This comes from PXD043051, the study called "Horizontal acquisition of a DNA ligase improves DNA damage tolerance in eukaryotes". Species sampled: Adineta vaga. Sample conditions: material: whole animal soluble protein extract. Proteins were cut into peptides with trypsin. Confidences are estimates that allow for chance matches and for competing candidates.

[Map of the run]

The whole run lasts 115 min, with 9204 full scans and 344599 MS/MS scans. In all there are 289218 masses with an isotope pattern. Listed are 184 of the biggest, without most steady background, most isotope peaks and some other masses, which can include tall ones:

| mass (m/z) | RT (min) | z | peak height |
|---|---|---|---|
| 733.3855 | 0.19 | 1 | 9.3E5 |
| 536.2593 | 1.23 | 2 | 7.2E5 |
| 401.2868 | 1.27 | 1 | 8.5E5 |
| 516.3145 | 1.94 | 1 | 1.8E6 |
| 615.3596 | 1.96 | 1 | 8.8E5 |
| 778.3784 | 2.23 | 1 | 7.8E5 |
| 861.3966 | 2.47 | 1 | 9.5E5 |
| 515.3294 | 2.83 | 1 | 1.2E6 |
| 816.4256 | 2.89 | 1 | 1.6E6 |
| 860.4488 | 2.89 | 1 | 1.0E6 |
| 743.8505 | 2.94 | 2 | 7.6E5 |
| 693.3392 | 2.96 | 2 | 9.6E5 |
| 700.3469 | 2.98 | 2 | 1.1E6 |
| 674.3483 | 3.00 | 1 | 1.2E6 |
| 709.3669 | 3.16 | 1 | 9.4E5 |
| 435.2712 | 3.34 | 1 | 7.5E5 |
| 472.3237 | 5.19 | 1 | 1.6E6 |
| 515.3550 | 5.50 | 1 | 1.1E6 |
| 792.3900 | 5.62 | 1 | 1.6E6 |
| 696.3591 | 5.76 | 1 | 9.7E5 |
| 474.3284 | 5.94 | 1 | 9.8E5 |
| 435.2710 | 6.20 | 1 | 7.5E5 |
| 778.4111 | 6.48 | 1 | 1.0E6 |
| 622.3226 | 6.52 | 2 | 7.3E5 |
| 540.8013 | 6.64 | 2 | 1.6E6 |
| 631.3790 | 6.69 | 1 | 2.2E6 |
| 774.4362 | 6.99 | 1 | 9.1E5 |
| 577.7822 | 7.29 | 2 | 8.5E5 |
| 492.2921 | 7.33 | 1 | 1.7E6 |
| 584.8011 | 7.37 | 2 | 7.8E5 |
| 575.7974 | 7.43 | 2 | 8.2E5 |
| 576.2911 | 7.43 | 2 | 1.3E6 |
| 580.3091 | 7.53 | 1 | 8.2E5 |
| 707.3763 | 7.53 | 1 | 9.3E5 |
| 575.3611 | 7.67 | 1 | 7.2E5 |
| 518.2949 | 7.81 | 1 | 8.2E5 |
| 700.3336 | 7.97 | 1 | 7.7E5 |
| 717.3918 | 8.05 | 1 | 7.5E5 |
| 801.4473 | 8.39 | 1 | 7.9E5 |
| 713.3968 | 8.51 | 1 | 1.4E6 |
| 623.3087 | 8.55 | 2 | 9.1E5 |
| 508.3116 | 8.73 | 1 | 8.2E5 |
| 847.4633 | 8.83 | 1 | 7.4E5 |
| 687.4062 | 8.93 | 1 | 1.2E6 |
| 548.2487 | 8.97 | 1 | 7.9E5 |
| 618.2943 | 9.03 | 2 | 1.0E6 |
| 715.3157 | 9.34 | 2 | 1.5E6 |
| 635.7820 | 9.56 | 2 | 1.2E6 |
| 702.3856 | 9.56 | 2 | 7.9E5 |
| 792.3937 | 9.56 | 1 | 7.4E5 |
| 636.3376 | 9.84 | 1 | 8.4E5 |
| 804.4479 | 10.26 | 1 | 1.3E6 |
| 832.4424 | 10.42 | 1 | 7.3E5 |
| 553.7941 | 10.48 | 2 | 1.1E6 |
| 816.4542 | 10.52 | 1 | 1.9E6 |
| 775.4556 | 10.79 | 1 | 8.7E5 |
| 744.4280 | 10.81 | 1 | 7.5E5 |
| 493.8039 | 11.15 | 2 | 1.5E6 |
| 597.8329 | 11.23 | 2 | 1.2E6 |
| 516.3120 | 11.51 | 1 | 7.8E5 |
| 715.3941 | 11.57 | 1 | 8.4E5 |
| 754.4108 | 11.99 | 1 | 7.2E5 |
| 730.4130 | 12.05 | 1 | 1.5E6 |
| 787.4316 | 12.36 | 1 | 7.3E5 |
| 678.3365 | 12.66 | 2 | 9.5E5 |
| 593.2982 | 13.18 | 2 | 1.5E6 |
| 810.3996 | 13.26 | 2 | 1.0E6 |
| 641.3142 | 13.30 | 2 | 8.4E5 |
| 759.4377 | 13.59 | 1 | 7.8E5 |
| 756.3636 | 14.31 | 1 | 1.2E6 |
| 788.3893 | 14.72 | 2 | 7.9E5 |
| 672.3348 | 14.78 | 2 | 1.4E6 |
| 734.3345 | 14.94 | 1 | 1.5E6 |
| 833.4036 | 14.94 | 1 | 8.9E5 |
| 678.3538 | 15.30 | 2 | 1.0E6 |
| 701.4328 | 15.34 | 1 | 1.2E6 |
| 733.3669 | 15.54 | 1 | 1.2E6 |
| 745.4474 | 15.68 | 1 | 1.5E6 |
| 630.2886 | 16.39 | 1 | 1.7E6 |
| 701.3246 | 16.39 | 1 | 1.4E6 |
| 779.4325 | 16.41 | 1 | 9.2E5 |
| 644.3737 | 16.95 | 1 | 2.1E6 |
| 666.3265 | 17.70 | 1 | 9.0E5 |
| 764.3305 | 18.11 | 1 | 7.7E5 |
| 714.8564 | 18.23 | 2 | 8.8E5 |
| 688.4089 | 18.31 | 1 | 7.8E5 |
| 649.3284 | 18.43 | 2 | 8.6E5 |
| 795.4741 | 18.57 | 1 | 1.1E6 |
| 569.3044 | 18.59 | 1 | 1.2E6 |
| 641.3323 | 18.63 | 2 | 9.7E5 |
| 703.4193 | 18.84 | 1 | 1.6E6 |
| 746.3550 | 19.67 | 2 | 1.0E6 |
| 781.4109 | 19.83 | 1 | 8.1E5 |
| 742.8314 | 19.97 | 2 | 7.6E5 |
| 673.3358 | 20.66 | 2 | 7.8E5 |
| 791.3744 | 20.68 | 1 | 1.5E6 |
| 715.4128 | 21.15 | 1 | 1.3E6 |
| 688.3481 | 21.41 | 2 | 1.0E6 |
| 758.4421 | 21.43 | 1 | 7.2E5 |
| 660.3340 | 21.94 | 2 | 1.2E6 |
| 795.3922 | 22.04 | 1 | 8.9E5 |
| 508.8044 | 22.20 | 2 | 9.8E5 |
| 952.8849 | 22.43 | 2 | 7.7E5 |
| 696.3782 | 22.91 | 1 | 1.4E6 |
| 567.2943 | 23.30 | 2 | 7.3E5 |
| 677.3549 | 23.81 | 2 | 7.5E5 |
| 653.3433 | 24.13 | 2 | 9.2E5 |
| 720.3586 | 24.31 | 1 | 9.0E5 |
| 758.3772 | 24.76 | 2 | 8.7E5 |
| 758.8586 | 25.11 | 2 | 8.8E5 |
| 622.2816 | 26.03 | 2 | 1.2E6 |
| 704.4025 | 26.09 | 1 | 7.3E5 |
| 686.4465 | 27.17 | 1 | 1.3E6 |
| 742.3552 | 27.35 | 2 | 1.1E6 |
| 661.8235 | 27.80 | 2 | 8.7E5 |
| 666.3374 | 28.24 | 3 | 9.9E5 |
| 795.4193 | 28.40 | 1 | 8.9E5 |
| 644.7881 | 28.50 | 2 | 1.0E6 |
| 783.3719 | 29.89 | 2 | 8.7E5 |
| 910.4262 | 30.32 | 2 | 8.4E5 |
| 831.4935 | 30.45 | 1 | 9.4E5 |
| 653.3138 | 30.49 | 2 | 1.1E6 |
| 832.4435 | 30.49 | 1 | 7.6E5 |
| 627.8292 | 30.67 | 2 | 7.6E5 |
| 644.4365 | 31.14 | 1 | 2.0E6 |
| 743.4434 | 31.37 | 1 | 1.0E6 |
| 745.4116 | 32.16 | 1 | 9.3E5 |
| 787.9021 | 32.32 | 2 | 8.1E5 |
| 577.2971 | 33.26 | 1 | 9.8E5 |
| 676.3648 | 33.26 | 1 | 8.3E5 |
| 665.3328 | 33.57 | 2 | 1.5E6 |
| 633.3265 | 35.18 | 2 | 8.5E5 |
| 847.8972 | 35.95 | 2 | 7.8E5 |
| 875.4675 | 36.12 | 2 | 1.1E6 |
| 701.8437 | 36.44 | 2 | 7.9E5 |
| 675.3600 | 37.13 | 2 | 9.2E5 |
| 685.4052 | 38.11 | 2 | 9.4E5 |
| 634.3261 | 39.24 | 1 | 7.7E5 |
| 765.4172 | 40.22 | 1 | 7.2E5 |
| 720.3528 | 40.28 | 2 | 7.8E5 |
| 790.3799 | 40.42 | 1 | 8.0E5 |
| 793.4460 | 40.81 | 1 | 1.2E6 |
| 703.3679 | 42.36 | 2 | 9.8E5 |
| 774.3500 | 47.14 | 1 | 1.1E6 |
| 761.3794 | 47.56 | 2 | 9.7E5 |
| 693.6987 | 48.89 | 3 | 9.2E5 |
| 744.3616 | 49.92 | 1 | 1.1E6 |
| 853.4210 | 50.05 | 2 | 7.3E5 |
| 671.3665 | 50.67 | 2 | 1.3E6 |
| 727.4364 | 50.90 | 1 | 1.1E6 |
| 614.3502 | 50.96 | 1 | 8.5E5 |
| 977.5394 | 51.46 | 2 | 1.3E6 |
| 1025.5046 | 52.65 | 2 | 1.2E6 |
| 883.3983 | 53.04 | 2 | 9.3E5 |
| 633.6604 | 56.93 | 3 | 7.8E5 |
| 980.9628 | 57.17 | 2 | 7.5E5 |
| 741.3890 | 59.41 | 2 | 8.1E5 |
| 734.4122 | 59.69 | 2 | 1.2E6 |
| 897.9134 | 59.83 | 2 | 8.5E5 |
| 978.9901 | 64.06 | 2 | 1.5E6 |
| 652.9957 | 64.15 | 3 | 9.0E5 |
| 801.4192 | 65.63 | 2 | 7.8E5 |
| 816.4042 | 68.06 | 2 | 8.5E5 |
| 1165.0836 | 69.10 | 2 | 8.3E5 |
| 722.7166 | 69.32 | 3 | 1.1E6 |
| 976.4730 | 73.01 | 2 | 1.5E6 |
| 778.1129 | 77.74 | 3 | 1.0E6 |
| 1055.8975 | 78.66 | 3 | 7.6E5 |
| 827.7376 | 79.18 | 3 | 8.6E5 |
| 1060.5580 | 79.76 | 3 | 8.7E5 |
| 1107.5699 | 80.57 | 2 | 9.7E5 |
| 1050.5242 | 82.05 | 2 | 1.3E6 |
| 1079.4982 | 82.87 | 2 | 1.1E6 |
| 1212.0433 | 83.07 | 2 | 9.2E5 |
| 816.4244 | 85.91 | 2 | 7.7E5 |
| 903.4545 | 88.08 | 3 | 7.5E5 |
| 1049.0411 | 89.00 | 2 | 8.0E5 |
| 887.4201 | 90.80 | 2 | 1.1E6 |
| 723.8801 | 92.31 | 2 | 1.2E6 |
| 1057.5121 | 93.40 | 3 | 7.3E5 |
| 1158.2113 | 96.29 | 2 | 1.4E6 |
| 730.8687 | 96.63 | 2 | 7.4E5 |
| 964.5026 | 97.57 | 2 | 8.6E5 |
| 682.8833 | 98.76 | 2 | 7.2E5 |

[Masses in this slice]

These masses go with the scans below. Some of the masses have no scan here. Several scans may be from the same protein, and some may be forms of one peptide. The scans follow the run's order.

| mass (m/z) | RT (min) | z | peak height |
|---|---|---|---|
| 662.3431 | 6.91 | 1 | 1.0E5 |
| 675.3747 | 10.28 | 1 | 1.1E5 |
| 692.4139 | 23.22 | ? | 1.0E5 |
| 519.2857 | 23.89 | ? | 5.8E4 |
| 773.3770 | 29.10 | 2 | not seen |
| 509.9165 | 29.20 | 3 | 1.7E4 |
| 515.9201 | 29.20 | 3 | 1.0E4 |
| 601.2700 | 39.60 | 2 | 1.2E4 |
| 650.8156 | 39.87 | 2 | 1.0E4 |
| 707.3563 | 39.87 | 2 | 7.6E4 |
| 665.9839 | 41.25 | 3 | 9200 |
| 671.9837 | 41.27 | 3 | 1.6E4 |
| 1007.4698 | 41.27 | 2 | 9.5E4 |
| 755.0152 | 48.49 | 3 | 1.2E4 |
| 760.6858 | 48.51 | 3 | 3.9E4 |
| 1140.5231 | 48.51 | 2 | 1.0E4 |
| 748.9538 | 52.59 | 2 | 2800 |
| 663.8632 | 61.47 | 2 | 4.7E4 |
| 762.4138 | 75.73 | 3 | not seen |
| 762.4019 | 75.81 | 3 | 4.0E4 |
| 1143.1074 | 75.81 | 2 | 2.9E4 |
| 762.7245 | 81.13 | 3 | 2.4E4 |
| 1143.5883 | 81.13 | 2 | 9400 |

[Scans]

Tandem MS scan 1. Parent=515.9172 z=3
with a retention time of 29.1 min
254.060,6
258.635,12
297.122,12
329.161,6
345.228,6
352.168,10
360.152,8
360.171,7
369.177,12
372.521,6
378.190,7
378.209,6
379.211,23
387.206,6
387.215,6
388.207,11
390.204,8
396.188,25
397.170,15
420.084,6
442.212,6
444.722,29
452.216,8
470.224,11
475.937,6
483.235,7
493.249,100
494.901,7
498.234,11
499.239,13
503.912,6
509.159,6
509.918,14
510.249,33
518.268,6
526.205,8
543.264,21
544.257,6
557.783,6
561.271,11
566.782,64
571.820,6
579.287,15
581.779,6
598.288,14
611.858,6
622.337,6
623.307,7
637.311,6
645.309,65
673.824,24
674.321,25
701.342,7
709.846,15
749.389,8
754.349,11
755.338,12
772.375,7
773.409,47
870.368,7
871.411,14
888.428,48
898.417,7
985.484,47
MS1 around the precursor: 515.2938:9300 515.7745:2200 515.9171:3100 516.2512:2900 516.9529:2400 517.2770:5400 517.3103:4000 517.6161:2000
Annotation:
  258.64 y4^2
  297.12 b3-H2O
  379.21 y3
  387.21 y6^2
  396.19 b4-H2O
  397.17 b4-NH3
  442.21 b8-H2O^2
  444.72 y7^2
  470.22 internal-PDKE
  493.25 y8^2
  499.24 y4-NH3
  509.92 prec-H2O^3
  510.25 prec-NH3^3
  543.26 b5-H2O
  557.78 y9-H2O^2
  561.27 b5
  566.78 y9^2
  645.31 y5
  673.82 y11^2
  674.32 y11^2 M+1
  754.35 internal-PDKEHF
  755.34 b7-H2O
  773.41 y6
  871.41 y7-NH3
  888.43 y7
  985.48 y8
First choice: QADVFPDKEHFGR (prob. 99%)

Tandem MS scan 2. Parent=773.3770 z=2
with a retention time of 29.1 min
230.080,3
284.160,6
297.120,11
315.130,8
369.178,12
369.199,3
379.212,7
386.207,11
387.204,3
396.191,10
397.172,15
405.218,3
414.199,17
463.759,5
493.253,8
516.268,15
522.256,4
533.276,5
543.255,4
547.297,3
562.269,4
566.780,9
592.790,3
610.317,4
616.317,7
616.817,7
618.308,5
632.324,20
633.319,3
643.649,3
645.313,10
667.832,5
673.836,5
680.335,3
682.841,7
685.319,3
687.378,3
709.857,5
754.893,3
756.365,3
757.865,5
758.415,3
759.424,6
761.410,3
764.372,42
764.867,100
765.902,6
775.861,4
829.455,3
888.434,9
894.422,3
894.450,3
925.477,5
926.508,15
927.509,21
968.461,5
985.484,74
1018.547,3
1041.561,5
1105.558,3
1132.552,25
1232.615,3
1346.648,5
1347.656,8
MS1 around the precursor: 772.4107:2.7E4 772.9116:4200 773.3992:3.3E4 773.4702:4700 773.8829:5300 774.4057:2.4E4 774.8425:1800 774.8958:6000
The same neutral mass as scan 1, in a different charge state and at about the same time. Shared peaks include scan 1's y3, y5, y6^2, y7, y8, y8^2, y9^2 and y11^2.
Annotation:
  297.12 b3-H2O
  315.13 b3
  379.21 y3
  387.20 y6^2
  396.19 b4-H2O
  397.17 b4-NH3
  414.20 b4
  493.25 y8^2
  516.27 y4
  543.26 b5-H2O
  566.78 y9^2
  616.32 y10^2
  616.82 y10^2 M+1
  645.31 y5
  673.84 y11^2
  764.37 prec-H2O^2
  764.87 prec-NH3^2
  888.43 y7
  968.46 y8-NH3
  985.48 y8
  1132.55 y9
  1346.65 y11
First choice: QADVFPDKEHFGR (prob. 99%)

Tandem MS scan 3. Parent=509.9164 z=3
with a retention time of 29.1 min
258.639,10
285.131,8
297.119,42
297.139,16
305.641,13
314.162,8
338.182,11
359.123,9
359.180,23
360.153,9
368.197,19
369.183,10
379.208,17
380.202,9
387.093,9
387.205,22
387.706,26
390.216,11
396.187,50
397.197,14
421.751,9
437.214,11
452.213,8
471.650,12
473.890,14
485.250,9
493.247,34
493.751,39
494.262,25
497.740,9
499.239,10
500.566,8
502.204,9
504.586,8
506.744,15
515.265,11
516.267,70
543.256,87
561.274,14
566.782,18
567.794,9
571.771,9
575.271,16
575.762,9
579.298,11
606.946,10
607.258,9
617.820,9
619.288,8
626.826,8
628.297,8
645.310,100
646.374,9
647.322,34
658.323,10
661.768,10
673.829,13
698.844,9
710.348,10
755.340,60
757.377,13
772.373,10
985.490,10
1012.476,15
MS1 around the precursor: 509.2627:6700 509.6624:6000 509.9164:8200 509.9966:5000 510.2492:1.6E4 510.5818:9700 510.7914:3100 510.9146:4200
Annotation:
  258.64 y4^2
  297.12 b3
  379.21 y3
  387.21 y6^2
  396.19 b4
  493.25 y8^2
  493.75 y8^2 M+1
  497.74 b9-H2O^2
  499.24 y4-NH3
  506.74 b9^2
  515.27 a5
  516.27 y4
  543.26 b5
  566.78 y9^2
  575.27 b10^2
  645.31 y5
  755.34 b7
  985.49 y8
  1012.48 b9
First choice: QAD[Dehydrated]VFPDKEHFGR (prob. 45%); else another sequence or form (prob. 55%)

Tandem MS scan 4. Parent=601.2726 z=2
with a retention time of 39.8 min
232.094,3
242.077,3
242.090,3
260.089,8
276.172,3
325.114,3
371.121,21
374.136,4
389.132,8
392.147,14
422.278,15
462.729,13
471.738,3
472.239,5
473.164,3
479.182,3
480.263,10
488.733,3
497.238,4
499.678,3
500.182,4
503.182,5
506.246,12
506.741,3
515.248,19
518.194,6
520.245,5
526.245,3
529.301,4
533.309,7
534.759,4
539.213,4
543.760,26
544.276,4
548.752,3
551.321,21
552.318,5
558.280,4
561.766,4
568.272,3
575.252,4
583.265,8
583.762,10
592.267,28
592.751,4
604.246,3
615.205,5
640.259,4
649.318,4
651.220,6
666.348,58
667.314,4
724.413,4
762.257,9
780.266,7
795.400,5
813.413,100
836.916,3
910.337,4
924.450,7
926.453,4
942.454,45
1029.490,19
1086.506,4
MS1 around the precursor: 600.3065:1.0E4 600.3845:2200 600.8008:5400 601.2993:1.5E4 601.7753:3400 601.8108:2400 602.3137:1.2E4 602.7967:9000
Annotation:
  232.09 a3
  242.08 b3-H2O
  260.09 b3
  276.17 internal-FK
  371.12 b4-H2O
  374.14 internal-EFD-H2O
  389.13 b4
  392.15 internal-EFD
  422.28 y3
  462.73 y7-H2O^2
  471.74 y7^2
  506.25 y8-H2O^2
  506.74 y8-NH3^2
  515.25 y8^2
  518.19 b5-H2O
  520.25 internal-DEFK
  533.31 y4-H2O
  534.76 y9-H2O^2
  539.21 internal-FDEF
  543.76 y9^2
  551.32 y4
  592.27 prec-H2O^2
  592.75 prec-NH3^2
  649.32 y5-NH3
  651.22 b6
  666.35 y5
  762.26 b7-H2O
  780.27 b7
  795.40 y6-H2O
  813.41 y6
  924.45 y7-H2O
  942.45 y7
  1029.49 y8
  1086.51 y9
First choice: DGSEFDEFKK (prob. 99%)

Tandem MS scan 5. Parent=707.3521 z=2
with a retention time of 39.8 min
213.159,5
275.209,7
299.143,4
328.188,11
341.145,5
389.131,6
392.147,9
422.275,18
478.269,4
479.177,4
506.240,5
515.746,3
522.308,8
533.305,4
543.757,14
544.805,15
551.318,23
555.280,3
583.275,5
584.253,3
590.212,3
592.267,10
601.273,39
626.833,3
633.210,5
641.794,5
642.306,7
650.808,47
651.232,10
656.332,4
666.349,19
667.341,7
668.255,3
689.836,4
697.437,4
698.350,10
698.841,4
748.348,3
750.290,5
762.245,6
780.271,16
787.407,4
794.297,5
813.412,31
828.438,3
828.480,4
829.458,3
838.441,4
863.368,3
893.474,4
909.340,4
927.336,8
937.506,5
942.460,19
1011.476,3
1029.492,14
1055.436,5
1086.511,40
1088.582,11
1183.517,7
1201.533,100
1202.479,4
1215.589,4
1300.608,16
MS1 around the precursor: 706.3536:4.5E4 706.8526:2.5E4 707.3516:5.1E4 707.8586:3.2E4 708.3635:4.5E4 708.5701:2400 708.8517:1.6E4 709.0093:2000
Relative to scan 4, the neutral mass is about 212.16 Da heavier. Recurring here: that scan's y3, y4, y5, y6, y7, y8, y9 and y9^2. Shifted by that mass: scan 4's b6 to 863.37 (b8 here).
Annotation:
  213.16 b2
  275.21 y2
  328.19 b3
  389.13 internal-DGSE
  392.15 internal-EFD
  422.28 y3
  479.18 internal-SEFD
  506.24 y8-H2O^2
  533.31 y4-H2O
  543.76 y9^2
  551.32 y4
  583.28 b6-H2O
  592.27 y10-H2O^2
  601.27 b6
  641.79 y11-H2O^2
  642.31 y11-NH3^2
  650.81 y11^2
  666.35 y5
  698.35 prec-H2O^2
  698.84 prec-NH3^2
  748.35 b7
  813.41 y6
  863.37 b8
  942.46 y7
  1011.48 y8-H2O
  1029.49 y8
  1086.51 y9
  1183.52 y10-H2O
  1201.53 y10
  1300.61 y11
First choice: IVDGSEFDEFKK (prob. 99%)

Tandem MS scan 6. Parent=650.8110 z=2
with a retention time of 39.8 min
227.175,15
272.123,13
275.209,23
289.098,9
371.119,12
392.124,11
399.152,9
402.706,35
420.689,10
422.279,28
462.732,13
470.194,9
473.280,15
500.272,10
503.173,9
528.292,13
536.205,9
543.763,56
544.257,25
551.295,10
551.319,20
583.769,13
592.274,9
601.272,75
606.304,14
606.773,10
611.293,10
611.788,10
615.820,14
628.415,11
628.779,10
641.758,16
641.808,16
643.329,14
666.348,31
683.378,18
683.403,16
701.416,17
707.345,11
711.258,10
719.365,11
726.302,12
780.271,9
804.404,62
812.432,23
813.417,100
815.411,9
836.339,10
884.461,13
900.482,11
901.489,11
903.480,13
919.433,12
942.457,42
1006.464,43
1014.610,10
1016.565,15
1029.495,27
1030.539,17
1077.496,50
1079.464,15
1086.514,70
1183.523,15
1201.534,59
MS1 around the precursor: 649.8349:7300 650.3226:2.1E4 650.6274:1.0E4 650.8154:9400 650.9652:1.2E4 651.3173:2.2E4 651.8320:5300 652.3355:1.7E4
Relative to scan 4, this peptide measures about 99.08 Da heavier. Shared peaks include scan 4's y3, y4, y5, y6, y7, y8, y9 and y9^2.
Annotation:
  272.12 b3
  275.21 y2
  422.28 y3
  462.73 y7-H2O^2
  470.19 b5-H2O
  543.76 y9^2
  551.32 y4
  592.27 y10-H2O^2
  601.27 y10^2
  641.81 prec-H2O^2
  666.35 y5
  813.42 y6
  942.46 y7
  1029.50 y8
  1086.51 y9
  1183.52 y10-H2O
  1201.53 y10
First choice: VDGSEFDEFKK (prob. 99%)

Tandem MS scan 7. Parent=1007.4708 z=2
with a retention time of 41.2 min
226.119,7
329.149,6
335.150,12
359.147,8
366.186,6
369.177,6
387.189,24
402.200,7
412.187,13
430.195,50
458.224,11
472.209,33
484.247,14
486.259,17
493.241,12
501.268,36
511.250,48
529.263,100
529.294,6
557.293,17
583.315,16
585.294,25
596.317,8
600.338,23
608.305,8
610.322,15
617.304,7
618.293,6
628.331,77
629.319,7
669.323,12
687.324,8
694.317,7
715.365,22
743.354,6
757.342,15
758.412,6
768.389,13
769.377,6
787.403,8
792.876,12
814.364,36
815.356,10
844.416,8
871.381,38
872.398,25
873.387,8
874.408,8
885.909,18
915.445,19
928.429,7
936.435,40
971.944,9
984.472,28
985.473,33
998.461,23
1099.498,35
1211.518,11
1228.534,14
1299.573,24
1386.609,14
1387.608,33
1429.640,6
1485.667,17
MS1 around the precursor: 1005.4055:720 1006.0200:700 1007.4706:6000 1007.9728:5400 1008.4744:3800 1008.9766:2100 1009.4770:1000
Annotation:
  226.12 b3-H2O
  335.15 y2
  387.19 internal-TGEV
  402.20 a5
  412.19 b5-H2O
  430.20 b5
  472.21 y3
  501.27 a6
  511.25 b6-H2O
  529.26 b6
  585.29 y4
  600.34 a7
  610.32 b7-H2O
  628.33 b7
  715.37 b8
  757.34 y6
  768.39 b9-H2O
  792.88 y15^2
  814.36 y7
  871.38 y8
  885.91 y17^2
  915.45 b10
  936.44 y18^2
  971.94 y19^2
  984.47 y9
  985.47 y9 M+1
  998.46 prec-H2O^2
  1099.50 y10
  1211.52 y11-NH3
  1228.53 y11
  1299.57 y12
  1386.61 y13
  1429.64 b16
  1485.67 y14
First choice: AATGEVVSAEDLGGGDLHC[Carbamidomethyl]R (prob. 99%)

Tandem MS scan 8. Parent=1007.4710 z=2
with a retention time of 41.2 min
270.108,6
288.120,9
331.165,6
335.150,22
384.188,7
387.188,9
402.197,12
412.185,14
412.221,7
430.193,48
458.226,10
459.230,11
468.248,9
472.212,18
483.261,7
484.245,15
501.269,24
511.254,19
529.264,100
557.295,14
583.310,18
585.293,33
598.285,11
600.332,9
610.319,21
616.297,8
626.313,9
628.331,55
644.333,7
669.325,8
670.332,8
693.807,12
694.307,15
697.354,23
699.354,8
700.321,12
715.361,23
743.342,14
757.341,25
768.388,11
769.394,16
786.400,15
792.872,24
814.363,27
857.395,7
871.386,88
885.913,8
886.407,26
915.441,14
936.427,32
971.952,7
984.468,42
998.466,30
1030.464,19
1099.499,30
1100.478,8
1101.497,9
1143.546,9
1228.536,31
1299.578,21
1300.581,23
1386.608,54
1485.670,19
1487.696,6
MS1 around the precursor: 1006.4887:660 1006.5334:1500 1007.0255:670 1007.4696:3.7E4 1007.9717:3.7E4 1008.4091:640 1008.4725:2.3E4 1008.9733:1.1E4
Same precursor as scan 7 and at about the same time. The peaks in common include scan 7's y11, y12, y13, y14, y15^2, y17^2, y18^2 and y19^2.
Annotation:
  270.11 internal-TGE-H2O
  288.12 internal-TGE
  335.15 y2
  387.19 internal-TGEV
  402.20 a5
  412.19 b5-H2O
  430.19 b5
  472.21 y3
  501.27 a6
  511.25 b6-H2O
  529.26 b6
  585.29 y4
  600.33 a7
  610.32 b7-H2O
  628.33 b7
  693.81 y13^2
  694.31 y13^2 M+1
  697.35 b8-H2O
  700.32 y5
  715.36 b8
  743.34 y14^2
  757.34 y6
  768.39 b9-H2O
  786.40 b9
  792.87 y15^2
  814.36 y7
  857.40 y16^2
  871.39 y8
  885.91 y17^2
  915.44 b10
  936.43 y18^2
  971.95 y19^2
  984.47 y9
  998.47 prec-H2O^2
  1030.46 b11
  1099.50 y10
  1143.55 b12
  1228.54 y11
  1299.58 y12
  1300.58 y12 M+1
  1386.61 y13
  1485.67 y14
First choice: AATGEVVSAEDLGGGDLHC[Carbamidomethyl]R (prob. 99%)

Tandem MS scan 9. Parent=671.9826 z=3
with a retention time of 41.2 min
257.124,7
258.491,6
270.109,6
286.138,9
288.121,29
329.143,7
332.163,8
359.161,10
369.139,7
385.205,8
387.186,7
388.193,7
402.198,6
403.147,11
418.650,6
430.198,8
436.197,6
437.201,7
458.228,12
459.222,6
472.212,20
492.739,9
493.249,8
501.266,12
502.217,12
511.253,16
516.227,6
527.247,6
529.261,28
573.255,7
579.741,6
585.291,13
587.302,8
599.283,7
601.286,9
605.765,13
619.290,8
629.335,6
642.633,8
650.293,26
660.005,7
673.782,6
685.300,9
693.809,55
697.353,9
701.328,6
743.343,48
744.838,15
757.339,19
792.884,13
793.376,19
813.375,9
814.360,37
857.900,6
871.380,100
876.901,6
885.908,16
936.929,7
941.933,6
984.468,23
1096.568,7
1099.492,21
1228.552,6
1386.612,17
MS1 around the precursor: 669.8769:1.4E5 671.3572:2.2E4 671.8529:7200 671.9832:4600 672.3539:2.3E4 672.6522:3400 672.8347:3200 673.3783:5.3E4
The same neutral mass as scan 7, in a different charge state and at about the same time. The peaks in common include scan 7's y7, y8, y9, y10, y11, y13, y15^2 and y17^2.
Annotation:
  270.11 internal-TGE-H2O
  286.14 internal-GEV
  288.12 internal-TGE
  387.19 internal-TGEV
  402.20 a5
  403.15 internal-SAED
  430.20 b5
  436.20 y8^2
  472.21 y3
  492.74 y9^2
  501.27 a6
  511.25 b6-H2O
  529.26 b6
  585.29 y4
  605.77 y11-H2O^2
  650.29 y12^2
  685.30 y13-NH3^2
  693.81 y13^2
  697.35 b8-H2O
  743.34 y14^2
  757.34 y6
  792.88 y15^2
  814.36 y7
  871.38 y8
  876.90 y17-H2O^2
  885.91 y17^2
  984.47 y9
  1099.49 y10
  1228.55 y11
  1386.61 y13
First choice: AATGEVVSAEDLGGGDLHC[Carbamidomethyl]R (prob. 99%)

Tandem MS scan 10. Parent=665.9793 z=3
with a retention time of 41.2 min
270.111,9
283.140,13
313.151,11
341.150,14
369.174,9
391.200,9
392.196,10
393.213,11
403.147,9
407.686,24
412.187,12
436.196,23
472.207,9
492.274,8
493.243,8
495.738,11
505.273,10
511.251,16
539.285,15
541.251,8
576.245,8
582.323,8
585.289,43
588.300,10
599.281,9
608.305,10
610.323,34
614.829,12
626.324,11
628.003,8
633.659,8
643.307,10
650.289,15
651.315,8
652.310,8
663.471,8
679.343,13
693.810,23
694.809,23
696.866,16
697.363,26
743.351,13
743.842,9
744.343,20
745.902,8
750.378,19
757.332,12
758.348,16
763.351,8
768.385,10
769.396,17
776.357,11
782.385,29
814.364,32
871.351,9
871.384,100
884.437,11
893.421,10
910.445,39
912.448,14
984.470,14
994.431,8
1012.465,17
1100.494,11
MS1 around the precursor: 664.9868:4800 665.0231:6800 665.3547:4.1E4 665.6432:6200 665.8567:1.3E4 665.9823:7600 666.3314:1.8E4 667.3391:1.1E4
Against scan 9, the neutral mass is about 18.01 Da lighter. Recurring here: scan 9's y6, y7, y8, y8^2, y9, y12^2, y13^2 and y14^2. Moved by the same mass: that scan's b5 to 412.19, b6 to 511.25.
Annotation:
  270.11 internal-T[Dehydrated]GE
  283.14 b4
  403.15 internal-SAED
  407.69 y7^2
  412.19 b5
  436.20 y8^2
  472.21 y3
  493.24 b6-H2O
  511.25 b6
  541.25 y10-H2O^2
  582.32 a7
  585.29 y4
  610.32 b7
  650.29 y12^2
  679.34 b8-H2O
  693.81 y13^2
  697.36 b8
  743.35 y14^2
  750.38 b9-H2O
  757.33 y6
  768.39 b9
  814.36 y7
  871.38 y8
  984.47 y9
  994.43 b11-H2O
  1012.47 b11
First choice: AAT[Dehydrated]GEVVSAEDLGGGDLHC[Carbamidomethyl]R (prob. 50%); else AATGE[Dehydrated]VVSAEDLGGGDLHC[Carbamidomethyl]R (prob. 35%); else another sequence or form (prob. 15%)
Localization is not certain.

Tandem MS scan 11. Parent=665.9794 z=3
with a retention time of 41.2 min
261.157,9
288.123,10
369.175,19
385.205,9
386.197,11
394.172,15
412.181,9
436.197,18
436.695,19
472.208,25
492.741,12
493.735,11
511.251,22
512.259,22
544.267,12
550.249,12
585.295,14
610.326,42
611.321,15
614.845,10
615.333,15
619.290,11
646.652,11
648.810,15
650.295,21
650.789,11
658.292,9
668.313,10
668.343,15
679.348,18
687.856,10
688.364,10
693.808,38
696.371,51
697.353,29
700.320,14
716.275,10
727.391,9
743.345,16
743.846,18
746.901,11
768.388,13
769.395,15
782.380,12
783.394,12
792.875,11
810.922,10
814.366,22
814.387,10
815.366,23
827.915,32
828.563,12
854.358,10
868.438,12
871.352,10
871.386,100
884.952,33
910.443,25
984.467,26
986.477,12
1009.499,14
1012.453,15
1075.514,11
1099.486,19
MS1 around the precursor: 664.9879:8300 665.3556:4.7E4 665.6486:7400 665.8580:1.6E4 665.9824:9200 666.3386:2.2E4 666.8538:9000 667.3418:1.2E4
Relative to scan 9, the neutral mass is about 18.01 Da lighter. The peaks in common include that scan's y8^2, y9, y9^2, y10, y12^2, y13^2, y14^2 and y15^2. Shifted by that mass: that scan's b5 to 412.18, b6 to 511.25.
Annotation:
  369.18 internal-T[Dehydrated]GEV
  394.17 b5-H2O
  412.18 b5
  436.20 y8^2
  436.70 y8^2 M+1
  472.21 y3
  492.74 y9^2
  511.25 b6
  550.25 y10^2
  585.30 y4
  610.33 b7
  650.30 y12^2
  679.35 b8-H2O
  693.81 y13^2
  697.35 b8
  700.32 y5
  743.35 y14^2
  743.85 y14^2 M+1
  768.39 b9
  792.88 y15^2
  814.37 y7
  815.37 y7 M+1
  854.36 y8-NH3
  871.39 y8
  984.47 y9
  1012.45 b11
  1099.49 y10
First choice: AAT[Dehydrated]GEVVSAEDLGGGDLHC[Carbamidomethyl]R (prob. 60%); else AATGE[Dehydrated]VVSAEDLGGGDLHC[Carbamidomethyl]R (prob. 30%); else another sequence or form (prob. 10%)
Localization is not certain.

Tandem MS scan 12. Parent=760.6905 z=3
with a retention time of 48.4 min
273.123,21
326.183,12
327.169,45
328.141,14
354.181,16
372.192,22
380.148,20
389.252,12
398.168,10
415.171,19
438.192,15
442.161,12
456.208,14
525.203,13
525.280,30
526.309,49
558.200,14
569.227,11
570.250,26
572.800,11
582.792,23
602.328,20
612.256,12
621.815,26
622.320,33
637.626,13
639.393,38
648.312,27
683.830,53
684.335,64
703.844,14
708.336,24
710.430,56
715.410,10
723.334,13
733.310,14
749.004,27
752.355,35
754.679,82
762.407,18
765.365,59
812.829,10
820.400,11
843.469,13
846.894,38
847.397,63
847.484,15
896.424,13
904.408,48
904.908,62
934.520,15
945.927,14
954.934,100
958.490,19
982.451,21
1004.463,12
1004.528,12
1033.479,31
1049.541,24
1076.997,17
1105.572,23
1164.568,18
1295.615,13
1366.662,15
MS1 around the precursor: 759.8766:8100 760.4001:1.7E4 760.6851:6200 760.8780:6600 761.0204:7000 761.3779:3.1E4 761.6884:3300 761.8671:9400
Annotation:
  273.12 b3
  354.18 b4-H2O
  372.19 b4
  380.15 internal-TDY
  389.25 y3
  398.17 internal-YYA
  442.16 internal-DYY
  456.21 b5-NH3
  525.28 y9^2
  526.31 y4
  570.25 b6-H2O
  582.79 y10^2
  639.39 y5
  648.31 y11^2
  683.83 y12^2
  684.34 y12^2 M+1
  710.43 y6
  733.31 b7-H2O
  754.68 prec-H2O^3
  765.37 y13^2
  846.89 y14^2
  847.40 y14^2 M+1
  847.48 y7
  904.41 y15^2
  904.91 y15^2 M+1
  934.52 y8
  945.93 y16-H2O^2
  954.93 y16^2
  1004.46 y17^2
  1049.54 y9
  1164.57 y10
  1295.62 y11
  1366.66 y12
First choice: QSGVTDYYAMDDSHALHLTR (prob. 99%)

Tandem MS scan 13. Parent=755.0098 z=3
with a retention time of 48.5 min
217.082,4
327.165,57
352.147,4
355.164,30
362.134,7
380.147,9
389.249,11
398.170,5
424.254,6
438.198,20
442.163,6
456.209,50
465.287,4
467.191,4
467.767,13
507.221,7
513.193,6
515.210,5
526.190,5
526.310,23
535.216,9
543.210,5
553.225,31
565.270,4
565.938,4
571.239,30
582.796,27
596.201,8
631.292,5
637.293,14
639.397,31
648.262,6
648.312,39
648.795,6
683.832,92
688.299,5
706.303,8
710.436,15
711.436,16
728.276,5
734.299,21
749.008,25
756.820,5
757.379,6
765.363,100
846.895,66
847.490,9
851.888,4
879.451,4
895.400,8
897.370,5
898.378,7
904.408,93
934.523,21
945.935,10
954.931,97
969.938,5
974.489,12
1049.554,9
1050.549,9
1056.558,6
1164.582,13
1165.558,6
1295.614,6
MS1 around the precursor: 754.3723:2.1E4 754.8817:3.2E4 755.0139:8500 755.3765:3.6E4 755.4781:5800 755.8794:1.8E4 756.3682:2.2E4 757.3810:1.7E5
Compared with scan 12, the neutral mass is about 17.04 Da lighter. Shared peaks include scan 12's y10^2, y11, y11^2, y12^2, y13^2, y14^2, y15^2 and y16^2.
Annotation:
  217.08 internal-TD
  327.17 a4
  355.16 b4
  362.13 internal-TDY-H2O
  380.15 internal-TDY
  389.25 y3
  398.17 internal-YYA
  424.25 y7^2
  438.20 b5-H2O
  442.16 internal-DYY
  456.21 b5
  467.77 y8^2
  526.31 y4
  543.21 internal-TDYY
  553.23 b6-H2O
  571.24 b6
  582.80 y10^2
  639.40 y5
  648.31 y11^2
  683.83 y12^2
  706.30 a7
  710.44 y6
  734.30 b7
  749.01 prec-H2O^3
  765.36 y13^2
  846.90 y14^2
  847.49 y7
  895.40 y15-H2O^2
  897.37 b8
  904.41 y15^2
  934.52 y8
  945.94 y16-H2O^2
  954.93 y16^2
  1049.55 y9
  1050.55 y9 M+1
  1164.58 y10
  1295.61 y11
First choice: [Gln->pyro-Glu]-QSGVTDYYAMDDSHALHLTR (prob. 99%)

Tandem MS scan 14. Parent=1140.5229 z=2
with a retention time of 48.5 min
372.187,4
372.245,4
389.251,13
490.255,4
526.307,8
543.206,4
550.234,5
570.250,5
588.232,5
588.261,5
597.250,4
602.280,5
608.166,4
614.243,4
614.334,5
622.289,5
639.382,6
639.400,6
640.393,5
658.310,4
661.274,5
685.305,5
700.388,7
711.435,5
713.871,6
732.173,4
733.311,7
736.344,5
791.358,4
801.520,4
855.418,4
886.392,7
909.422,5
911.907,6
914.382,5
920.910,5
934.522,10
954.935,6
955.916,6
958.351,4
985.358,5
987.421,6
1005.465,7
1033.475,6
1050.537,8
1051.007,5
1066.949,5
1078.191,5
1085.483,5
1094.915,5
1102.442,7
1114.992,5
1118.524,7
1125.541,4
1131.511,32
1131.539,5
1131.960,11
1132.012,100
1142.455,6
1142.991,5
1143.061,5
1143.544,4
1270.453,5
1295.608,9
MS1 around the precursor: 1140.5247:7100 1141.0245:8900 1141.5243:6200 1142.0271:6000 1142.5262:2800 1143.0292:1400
The same neutral mass as scan 12, at another charge and at about the same time. The peaks in common include scan 12's b4, y3, y4, y5, y8, y11 and y16^2.
Annotation:
  372.19 b4
  389.25 y3
  526.31 y4
  543.21 internal-TDYY
  570.25 b6-H2O
  588.26 b6
  639.40 y5
  733.31 b7-H2O
  886.39 a8
  914.38 b8
  934.52 y8
  954.94 y16^2
  1131.51 prec-H2O^2
  1132.01 prec-NH3^2
  1295.61 y11
First choice: QSGVTDYYAMDDSHALHLTR (prob. 90%)

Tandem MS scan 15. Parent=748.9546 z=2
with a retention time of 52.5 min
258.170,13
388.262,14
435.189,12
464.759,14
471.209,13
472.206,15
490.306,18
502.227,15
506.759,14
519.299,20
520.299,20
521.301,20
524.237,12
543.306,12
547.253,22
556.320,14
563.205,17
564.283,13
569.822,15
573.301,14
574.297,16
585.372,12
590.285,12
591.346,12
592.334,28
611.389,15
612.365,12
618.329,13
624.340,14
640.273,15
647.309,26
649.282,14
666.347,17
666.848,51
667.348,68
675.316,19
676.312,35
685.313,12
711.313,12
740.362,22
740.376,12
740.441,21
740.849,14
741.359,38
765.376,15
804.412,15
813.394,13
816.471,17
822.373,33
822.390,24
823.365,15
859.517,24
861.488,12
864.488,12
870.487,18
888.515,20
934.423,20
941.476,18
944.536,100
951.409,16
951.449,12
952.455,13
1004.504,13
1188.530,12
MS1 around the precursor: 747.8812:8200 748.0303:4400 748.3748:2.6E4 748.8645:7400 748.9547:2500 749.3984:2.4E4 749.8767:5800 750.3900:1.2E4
Annotation:
  521.30 b10^2
  556.32 b5
  569.82 b11^2
  740.44 prec-NH3^2
  816.47 b7
  870.49 b8-NH3
  944.54 b9
First choice: RQGTIFLAGPPLVK (prob. 50%); else another sequence or form (prob. 50%)

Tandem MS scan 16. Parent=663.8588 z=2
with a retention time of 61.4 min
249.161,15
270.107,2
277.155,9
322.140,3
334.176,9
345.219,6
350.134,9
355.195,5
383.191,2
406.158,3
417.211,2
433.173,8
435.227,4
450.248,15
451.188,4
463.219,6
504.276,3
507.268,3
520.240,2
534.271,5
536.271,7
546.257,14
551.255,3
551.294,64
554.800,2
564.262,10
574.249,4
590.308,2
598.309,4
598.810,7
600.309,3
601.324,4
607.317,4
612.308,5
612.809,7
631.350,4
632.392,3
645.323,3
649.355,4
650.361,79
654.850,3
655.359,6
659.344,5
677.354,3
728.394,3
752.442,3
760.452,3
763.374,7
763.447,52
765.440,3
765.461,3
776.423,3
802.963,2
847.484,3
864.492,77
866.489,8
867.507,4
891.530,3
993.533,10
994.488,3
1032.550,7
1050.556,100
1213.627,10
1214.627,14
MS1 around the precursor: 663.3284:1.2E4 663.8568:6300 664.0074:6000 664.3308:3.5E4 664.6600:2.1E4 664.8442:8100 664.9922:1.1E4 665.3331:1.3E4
Annotation:
  249.16 a2
  277.16 b2
  334.18 b3
  350.13 internal-YGE
  435.23 a4
  450.25 y4
  463.22 b4
  534.27 y5-NH3
  536.27 a5
  546.26 b5-H2O
  551.29 y5
  564.26 b5
  598.31 y11-H2O^2
  598.81 y11-NH3^2
  607.32 y11^2
  649.36 a6
  650.36 y6
  654.85 prec-H2O^2
  659.34 b6-H2O
  677.35 b6
  763.45 y7
  776.42 b7
  864.49 y8
  993.53 y9
  1032.55 y10-H2O
  1050.56 y10
  1213.63 y11
  1214.63 y11 M+1
First choice: LYGETLVTGFAR (prob. 99%)

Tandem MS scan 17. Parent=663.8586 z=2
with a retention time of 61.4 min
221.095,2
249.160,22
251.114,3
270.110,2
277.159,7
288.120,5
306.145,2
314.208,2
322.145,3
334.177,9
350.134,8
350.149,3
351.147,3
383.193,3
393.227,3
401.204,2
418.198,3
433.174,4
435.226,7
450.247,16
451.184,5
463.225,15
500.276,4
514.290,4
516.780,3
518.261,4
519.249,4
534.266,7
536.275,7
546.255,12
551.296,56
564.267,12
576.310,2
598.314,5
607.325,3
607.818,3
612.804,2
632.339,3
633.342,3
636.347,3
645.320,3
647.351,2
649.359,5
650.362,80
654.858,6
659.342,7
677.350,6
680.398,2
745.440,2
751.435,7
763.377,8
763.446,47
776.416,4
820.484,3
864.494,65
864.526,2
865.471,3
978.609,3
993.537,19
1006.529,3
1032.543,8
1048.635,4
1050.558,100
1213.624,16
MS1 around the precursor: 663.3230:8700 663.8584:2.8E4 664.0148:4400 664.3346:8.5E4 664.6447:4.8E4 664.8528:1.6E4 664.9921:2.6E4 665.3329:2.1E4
Same precursor as scan 16 and at about the same time. The peaks in common include that scan's y4, y5, y6, y7, y8, y9, y10 and y11.
Annotation:
  249.16 a2
  270.11 internal-GET-H2O
  277.16 b2
  288.12 internal-GET
  306.15 internal-TGF
  314.21 internal-TLV
  334.18 b3
  350.13 internal-YGE
  393.23 y3
  401.20 internal-GETL
  450.25 y4
  451.18 internal-YGET
  516.78 y10-H2O^2
  534.27 y5-NH3
  536.28 a5
  546.26 b5-H2O
  551.30 y5
  564.27 b5
  598.31 y11-H2O^2
  633.34 y6-NH3
  649.36 a6
  650.36 y6
  654.86 prec-H2O^2
  659.34 b6-H2O
  677.35 b6
  745.44 y7-H2O
  763.45 y7
  776.42 b7
  864.49 y8
  993.54 y9
  1032.54 y10-H2O
  1050.56 y10
  1213.62 y11
First choice: LYGETLVTGFAR (prob. 99%)

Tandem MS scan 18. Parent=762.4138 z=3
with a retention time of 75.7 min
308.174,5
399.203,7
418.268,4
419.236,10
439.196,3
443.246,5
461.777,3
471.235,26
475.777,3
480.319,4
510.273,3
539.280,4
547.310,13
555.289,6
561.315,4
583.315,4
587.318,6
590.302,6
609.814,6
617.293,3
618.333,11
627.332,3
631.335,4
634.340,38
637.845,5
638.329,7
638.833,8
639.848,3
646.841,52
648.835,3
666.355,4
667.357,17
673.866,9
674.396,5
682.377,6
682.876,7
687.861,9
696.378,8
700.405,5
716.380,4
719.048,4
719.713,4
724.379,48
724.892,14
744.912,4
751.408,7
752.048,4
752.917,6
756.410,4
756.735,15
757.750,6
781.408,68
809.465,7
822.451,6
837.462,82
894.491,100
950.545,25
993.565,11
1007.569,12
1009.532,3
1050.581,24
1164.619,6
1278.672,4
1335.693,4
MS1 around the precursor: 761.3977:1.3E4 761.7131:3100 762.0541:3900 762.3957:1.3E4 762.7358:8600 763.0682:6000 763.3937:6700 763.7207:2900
Annotation:
  308.17 b3
  399.20 internal-LGNN
  418.27 y4
  419.24 b8^2
  471.24 b4
  475.78 b9^2
  480.32 internal-PVGIL
  547.31 y5
  561.32 b11^2
  609.81 b12-NH3^2
  618.33 b12^2
  631.34 y12-NH3^2
  634.34 y6
  637.85 b13-H2O^2
  638.33 b13-NH3^2
  638.83 b13-NH3^2 M+1
  639.85 y12^2
  646.84 b13^2
  667.36 b6
  687.86 b14-NH3^2
  696.38 b14^2
  716.38 y14-NH3^2
  724.38 b7
  724.89 y14^2
  752.92 b15^2
  756.41 prec-H2O^3
  756.74 prec-NH3^3
  781.41 y7
  809.47 a8
  837.46 b8
  894.49 y8
  950.55 b9
  993.57 y9
  1007.57 b10
  1009.53 y20-NH3^2
  1050.58 y10
  1164.62 y11
  1278.67 y12
  1335.69 y13
First choice: IHGYPVGILGNNGVLFSESALK (prob. 99%)

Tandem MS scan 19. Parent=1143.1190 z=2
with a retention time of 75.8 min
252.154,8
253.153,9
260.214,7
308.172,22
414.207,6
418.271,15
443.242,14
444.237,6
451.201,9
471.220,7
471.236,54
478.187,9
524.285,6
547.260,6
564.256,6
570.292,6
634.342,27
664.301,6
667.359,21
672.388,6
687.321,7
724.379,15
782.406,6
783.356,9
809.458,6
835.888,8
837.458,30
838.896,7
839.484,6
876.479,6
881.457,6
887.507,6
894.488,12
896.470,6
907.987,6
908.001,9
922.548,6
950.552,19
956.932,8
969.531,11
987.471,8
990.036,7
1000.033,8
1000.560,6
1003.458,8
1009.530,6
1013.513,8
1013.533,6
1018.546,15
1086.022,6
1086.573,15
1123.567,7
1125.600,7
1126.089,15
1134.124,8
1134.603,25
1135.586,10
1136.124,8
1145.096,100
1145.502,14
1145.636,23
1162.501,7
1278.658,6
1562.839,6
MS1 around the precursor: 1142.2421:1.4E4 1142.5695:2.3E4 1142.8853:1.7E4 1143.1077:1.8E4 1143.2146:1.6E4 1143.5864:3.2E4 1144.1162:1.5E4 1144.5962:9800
Same neutral mass as scan 18, at another charge and at about the same time. The peaks in common include that scan's b6, b7, b8, b9, y4, y6, y8 and y12.
Annotation:
  308.17 b3
  418.27 y4
  443.24 a4
  471.24 b4
  634.34 y6
  667.36 b6
  724.38 b7
  837.46 b8
  876.48 y8-H2O
  894.49 y8
  908.00 y18^2
  922.55 a9
  950.55 b9
  1009.53 y20-NH3^2
  1013.53 b20^2
  1086.57 y21^2
  1134.12 prec-H2O^2
  1134.60 prec-NH3^2
  1278.66 y12
First choice: IHGYPVGILGNNGVLFSESALK (prob. 99%)

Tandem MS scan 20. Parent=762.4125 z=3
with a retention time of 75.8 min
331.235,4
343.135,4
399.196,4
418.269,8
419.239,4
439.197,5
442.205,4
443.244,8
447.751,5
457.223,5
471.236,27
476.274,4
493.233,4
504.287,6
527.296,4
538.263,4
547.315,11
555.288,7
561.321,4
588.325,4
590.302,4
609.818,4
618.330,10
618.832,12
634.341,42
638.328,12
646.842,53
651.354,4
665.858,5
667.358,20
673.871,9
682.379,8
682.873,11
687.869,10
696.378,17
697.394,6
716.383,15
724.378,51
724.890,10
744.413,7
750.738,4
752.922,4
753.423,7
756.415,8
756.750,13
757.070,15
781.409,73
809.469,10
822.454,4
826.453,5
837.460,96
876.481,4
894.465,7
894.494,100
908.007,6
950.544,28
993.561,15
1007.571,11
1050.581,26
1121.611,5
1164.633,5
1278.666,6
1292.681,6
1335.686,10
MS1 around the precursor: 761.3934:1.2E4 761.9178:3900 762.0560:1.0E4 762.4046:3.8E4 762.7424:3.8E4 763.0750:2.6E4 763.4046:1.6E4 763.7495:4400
Same precursor as scan 18 and at about the same time. Recurring here: that scan's y7, y8, y9, y10, y11, y12, y13 and y14^2.
Annotation:
  331.24 y3
  343.14 internal-GNNG
  399.20 internal-LGNN
  418.27 y4
  419.24 b8^2
  443.24 a4
  447.75 y8^2
  471.24 b4
  504.29 b10^2
  547.32 y5
  609.82 b12-NH3^2
  618.33 b12^2
  618.83 b12^2 M+1
  634.34 y6
  638.33 b13-NH3^2
  646.84 b13^2
  667.36 b6
  687.87 b14-NH3^2
  696.38 b14^2
  716.38 y14-NH3^2
  724.38 b7
  724.89 y14^2
  744.41 b15-NH3^2
  752.92 b15^2
  753.42 b15^2 M+1
  756.42 prec-H2O^3
  756.75 prec-NH3^3
  781.41 y7
  809.47 a8
  826.45 b16^2
  837.46 b8
  876.48 y8-H2O
  894.49 y8
  908.01 y18^2
  950.54 b9
  993.56 y9
  1007.57 b10
  1050.58 y10
  1121.61 b11
  1164.63 y11
  1278.67 y12
  1292.68 b13
  1335.69 y13
First choice: IHGYPVGILGNNGVLFSESALK (prob. 99%)

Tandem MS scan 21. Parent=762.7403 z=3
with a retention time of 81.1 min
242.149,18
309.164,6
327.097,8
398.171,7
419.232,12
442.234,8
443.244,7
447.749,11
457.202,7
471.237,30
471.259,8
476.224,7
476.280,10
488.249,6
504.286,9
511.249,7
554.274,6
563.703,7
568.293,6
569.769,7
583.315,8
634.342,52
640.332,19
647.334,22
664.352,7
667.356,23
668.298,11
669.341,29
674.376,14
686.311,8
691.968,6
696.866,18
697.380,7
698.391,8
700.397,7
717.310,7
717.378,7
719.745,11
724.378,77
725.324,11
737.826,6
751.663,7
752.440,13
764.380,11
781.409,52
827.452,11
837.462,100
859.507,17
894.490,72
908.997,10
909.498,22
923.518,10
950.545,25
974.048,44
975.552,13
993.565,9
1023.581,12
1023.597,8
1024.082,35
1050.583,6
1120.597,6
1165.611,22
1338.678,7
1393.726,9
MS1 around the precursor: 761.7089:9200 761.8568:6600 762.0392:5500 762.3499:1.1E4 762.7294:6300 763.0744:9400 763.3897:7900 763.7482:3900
Relative to scan 19, the neutral mass is about 0.98 Da heavier. Recurring here: scan 19's b4, b6, b7, b8, b9, y6 and y8.
Annotation:
  309.16 y6-NH3^2
  419.23 b8^2
  447.75 y8^2
  471.24 b4
  504.29 b10^2
  568.29 b5
  634.34 y6
  640.33 y12^2
  647.33 b13^2
  667.36 b6
  696.87 b14^2
  724.38 b7
  764.38 y7-NH3
  781.41 y7
  837.46 b8
  894.49 y8
  950.55 b9
  975.55 y9-H2O
  993.57 y9
  1050.58 y10
  1165.61 y11
First choice: IHGYPVGILGNN[Deamidated]GVLFSESALK (prob. 98%)

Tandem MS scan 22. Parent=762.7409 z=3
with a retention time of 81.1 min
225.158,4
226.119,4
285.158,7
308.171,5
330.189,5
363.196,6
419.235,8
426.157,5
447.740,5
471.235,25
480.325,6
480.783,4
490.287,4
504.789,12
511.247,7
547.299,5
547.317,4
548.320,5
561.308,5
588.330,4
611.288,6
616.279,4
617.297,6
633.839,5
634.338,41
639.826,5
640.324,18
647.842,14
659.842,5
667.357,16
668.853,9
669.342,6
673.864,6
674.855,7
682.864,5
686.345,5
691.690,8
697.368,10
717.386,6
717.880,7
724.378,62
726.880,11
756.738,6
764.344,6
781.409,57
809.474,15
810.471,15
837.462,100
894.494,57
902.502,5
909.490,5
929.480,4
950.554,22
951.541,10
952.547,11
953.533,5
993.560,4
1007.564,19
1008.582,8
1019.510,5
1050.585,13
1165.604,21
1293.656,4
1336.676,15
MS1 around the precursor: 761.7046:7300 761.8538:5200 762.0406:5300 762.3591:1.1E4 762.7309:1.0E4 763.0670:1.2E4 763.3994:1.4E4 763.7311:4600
The same precursor as scan 21 and at about the same time. Shared peaks include that scan's b9, y6, y7, y8, y9, y10, y11 and y12^2.
Annotation:
  285.16 internal-LGN
  308.17 b3
  419.24 b8^2
  471.24 b4
  561.31 b11^2
  634.34 y6
  640.32 y12^2
  659.84 y13-H2O^2
  667.36 b6
  724.38 b7
  756.74 prec-H2O^3
  781.41 y7
  837.46 b8
  894.49 y8
  950.55 b9
  993.56 y9
  1007.56 b10
  1050.59 y10
  1165.60 y11
  1293.66 b13
  1336.68 y13
First choice: IHGYPVGILGNN[Deamidated]GVLFSESALK (prob. 99%)

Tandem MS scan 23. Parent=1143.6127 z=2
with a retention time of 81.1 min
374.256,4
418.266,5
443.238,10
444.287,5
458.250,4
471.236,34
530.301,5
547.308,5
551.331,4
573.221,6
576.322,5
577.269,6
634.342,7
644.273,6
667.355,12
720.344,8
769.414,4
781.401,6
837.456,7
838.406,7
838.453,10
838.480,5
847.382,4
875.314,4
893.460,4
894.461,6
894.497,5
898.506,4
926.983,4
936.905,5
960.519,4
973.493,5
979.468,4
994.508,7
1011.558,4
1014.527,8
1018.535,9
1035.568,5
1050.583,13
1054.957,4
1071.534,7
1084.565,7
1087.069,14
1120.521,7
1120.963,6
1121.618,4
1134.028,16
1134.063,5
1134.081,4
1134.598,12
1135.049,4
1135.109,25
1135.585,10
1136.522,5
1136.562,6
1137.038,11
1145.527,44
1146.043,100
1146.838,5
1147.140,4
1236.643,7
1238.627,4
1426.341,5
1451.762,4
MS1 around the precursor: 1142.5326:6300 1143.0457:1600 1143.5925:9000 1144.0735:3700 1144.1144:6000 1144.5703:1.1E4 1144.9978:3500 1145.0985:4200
The same neutral mass as scan 22, at another charge and at about the same time. Shared peaks include that scan's b4, b6, b8, y6, y7, y8 and y10.
Annotation:
  418.27 y4
  443.24 a4
  471.24 b4
  547.31 y5
  634.34 y6
  667.36 b6
  781.40 y7
  837.46 b8
  894.50 y8
  1018.54 y20^2
  1050.58 y10
  1087.07 y21^2
  1121.62 b11
  1134.60 prec-H2O^2
  1135.11 prec-NH3^2
  1236.64 b12
First choice: IHGYPVGILGNN[Deamidated]GVLFSESALK (prob. 98%)

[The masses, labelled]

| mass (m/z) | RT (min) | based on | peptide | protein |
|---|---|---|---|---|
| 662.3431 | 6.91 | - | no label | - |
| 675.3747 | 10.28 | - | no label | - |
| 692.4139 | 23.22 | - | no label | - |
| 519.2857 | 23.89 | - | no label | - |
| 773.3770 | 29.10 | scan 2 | QADVFPDKEHFGR | Small ribosomal subunit protein uS10 (A0A813MK69) |
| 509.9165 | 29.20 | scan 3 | QAD[Dehydrated]VFPDKEHFGR (only a guess) | Small ribosomal subunit protein uS10 (A0A813MK69), if the peptide is right |
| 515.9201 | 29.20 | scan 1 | QADVFPDKEHFGR | Small ribosomal subunit protein uS10 (A0A813MK69) |
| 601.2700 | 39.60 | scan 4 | DGSEFDEFKK | Small ribosomal subunit protein uS10 (A0A813MK69) |
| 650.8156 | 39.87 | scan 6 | VDGSEFDEFKK | Small ribosomal subunit protein uS10 (A0A813MK69) |
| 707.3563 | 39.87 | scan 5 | IVDGSEFDEFKK | Small ribosomal subunit protein uS10 (A0A813MK69) |
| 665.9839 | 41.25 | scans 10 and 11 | AAT[Dehydrated]GEVVSAEDLGGGDLHC[Carbamidomethyl]R (site uncertain) | Small ribosomal subunit protein uS10 (A0A813MK69) |
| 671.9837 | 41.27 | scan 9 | AATGEVVSAEDLGGGDLHC[Carbamidomethyl]R | Small ribosomal subunit protein uS10 (A0A813MK69) |
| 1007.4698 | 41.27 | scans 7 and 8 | AATGEVVSAEDLGGGDLHC[Carbamidomethyl]R | Small ribosomal subunit protein uS10 (A0A813MK69) |
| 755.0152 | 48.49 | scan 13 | [Gln->pyro-Glu]-QSGVTDYYAMDDSHALHLTR | Small ribosomal subunit protein uS10 (A0A813MK69) |
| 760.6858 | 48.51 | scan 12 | QSGVTDYYAMDDSHALHLTR | Small ribosomal subunit protein uS10 (A0A813MK69) |
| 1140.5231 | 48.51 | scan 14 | QSGVTDYYAMDDSHALHLTR | Small ribosomal subunit protein uS10 (A0A813MK69) |
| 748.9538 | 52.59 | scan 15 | RQGTIFLAGPPLVK (only a guess) | Small ribosomal subunit protein uS10 (A0A813MK69), if the peptide is right |
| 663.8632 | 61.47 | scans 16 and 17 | LYGETLVTGFAR | Small ribosomal subunit protein uS10 (A0A813MK69) |
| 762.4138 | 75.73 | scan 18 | IHGYPVGILGNNGVLFSESALK | Small ribosomal subunit protein uS10 (A0A813MK69) |
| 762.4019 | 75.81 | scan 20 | IHGYPVGILGNNGVLFSESALK | Small ribosomal subunit protein uS10 (A0A813MK69) |
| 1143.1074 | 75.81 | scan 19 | IHGYPVGILGNNGVLFSESALK | Small ribosomal subunit protein uS10 (A0A813MK69) |
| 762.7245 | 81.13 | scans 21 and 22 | IHGYPVGILGNN[Deamidated]GVLFSESALK | Small ribosomal subunit protein uS10 (A0A813MK69) |
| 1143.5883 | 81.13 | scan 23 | IHGYPVGILGNN[Deamidated]GVLFSESALK | Small ribosomal subunit protein uS10 (A0A813MK69) |

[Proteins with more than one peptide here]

- Scans 1, 2, 4, 5, 6, 7, 8, 9, 10, 11, 12, 13, 14, 16, 17, 18, 19, 20, 21, 22 and 23: 8 peptides of Small ribosomal subunit protein uS10 (EDS130_LOCUS323, A0A813MK69, Adineta ricciae). These scans cover residues 287-299, 355-394 and 444-489 of its 669 residues. Scans 3 and 15 may belong here too.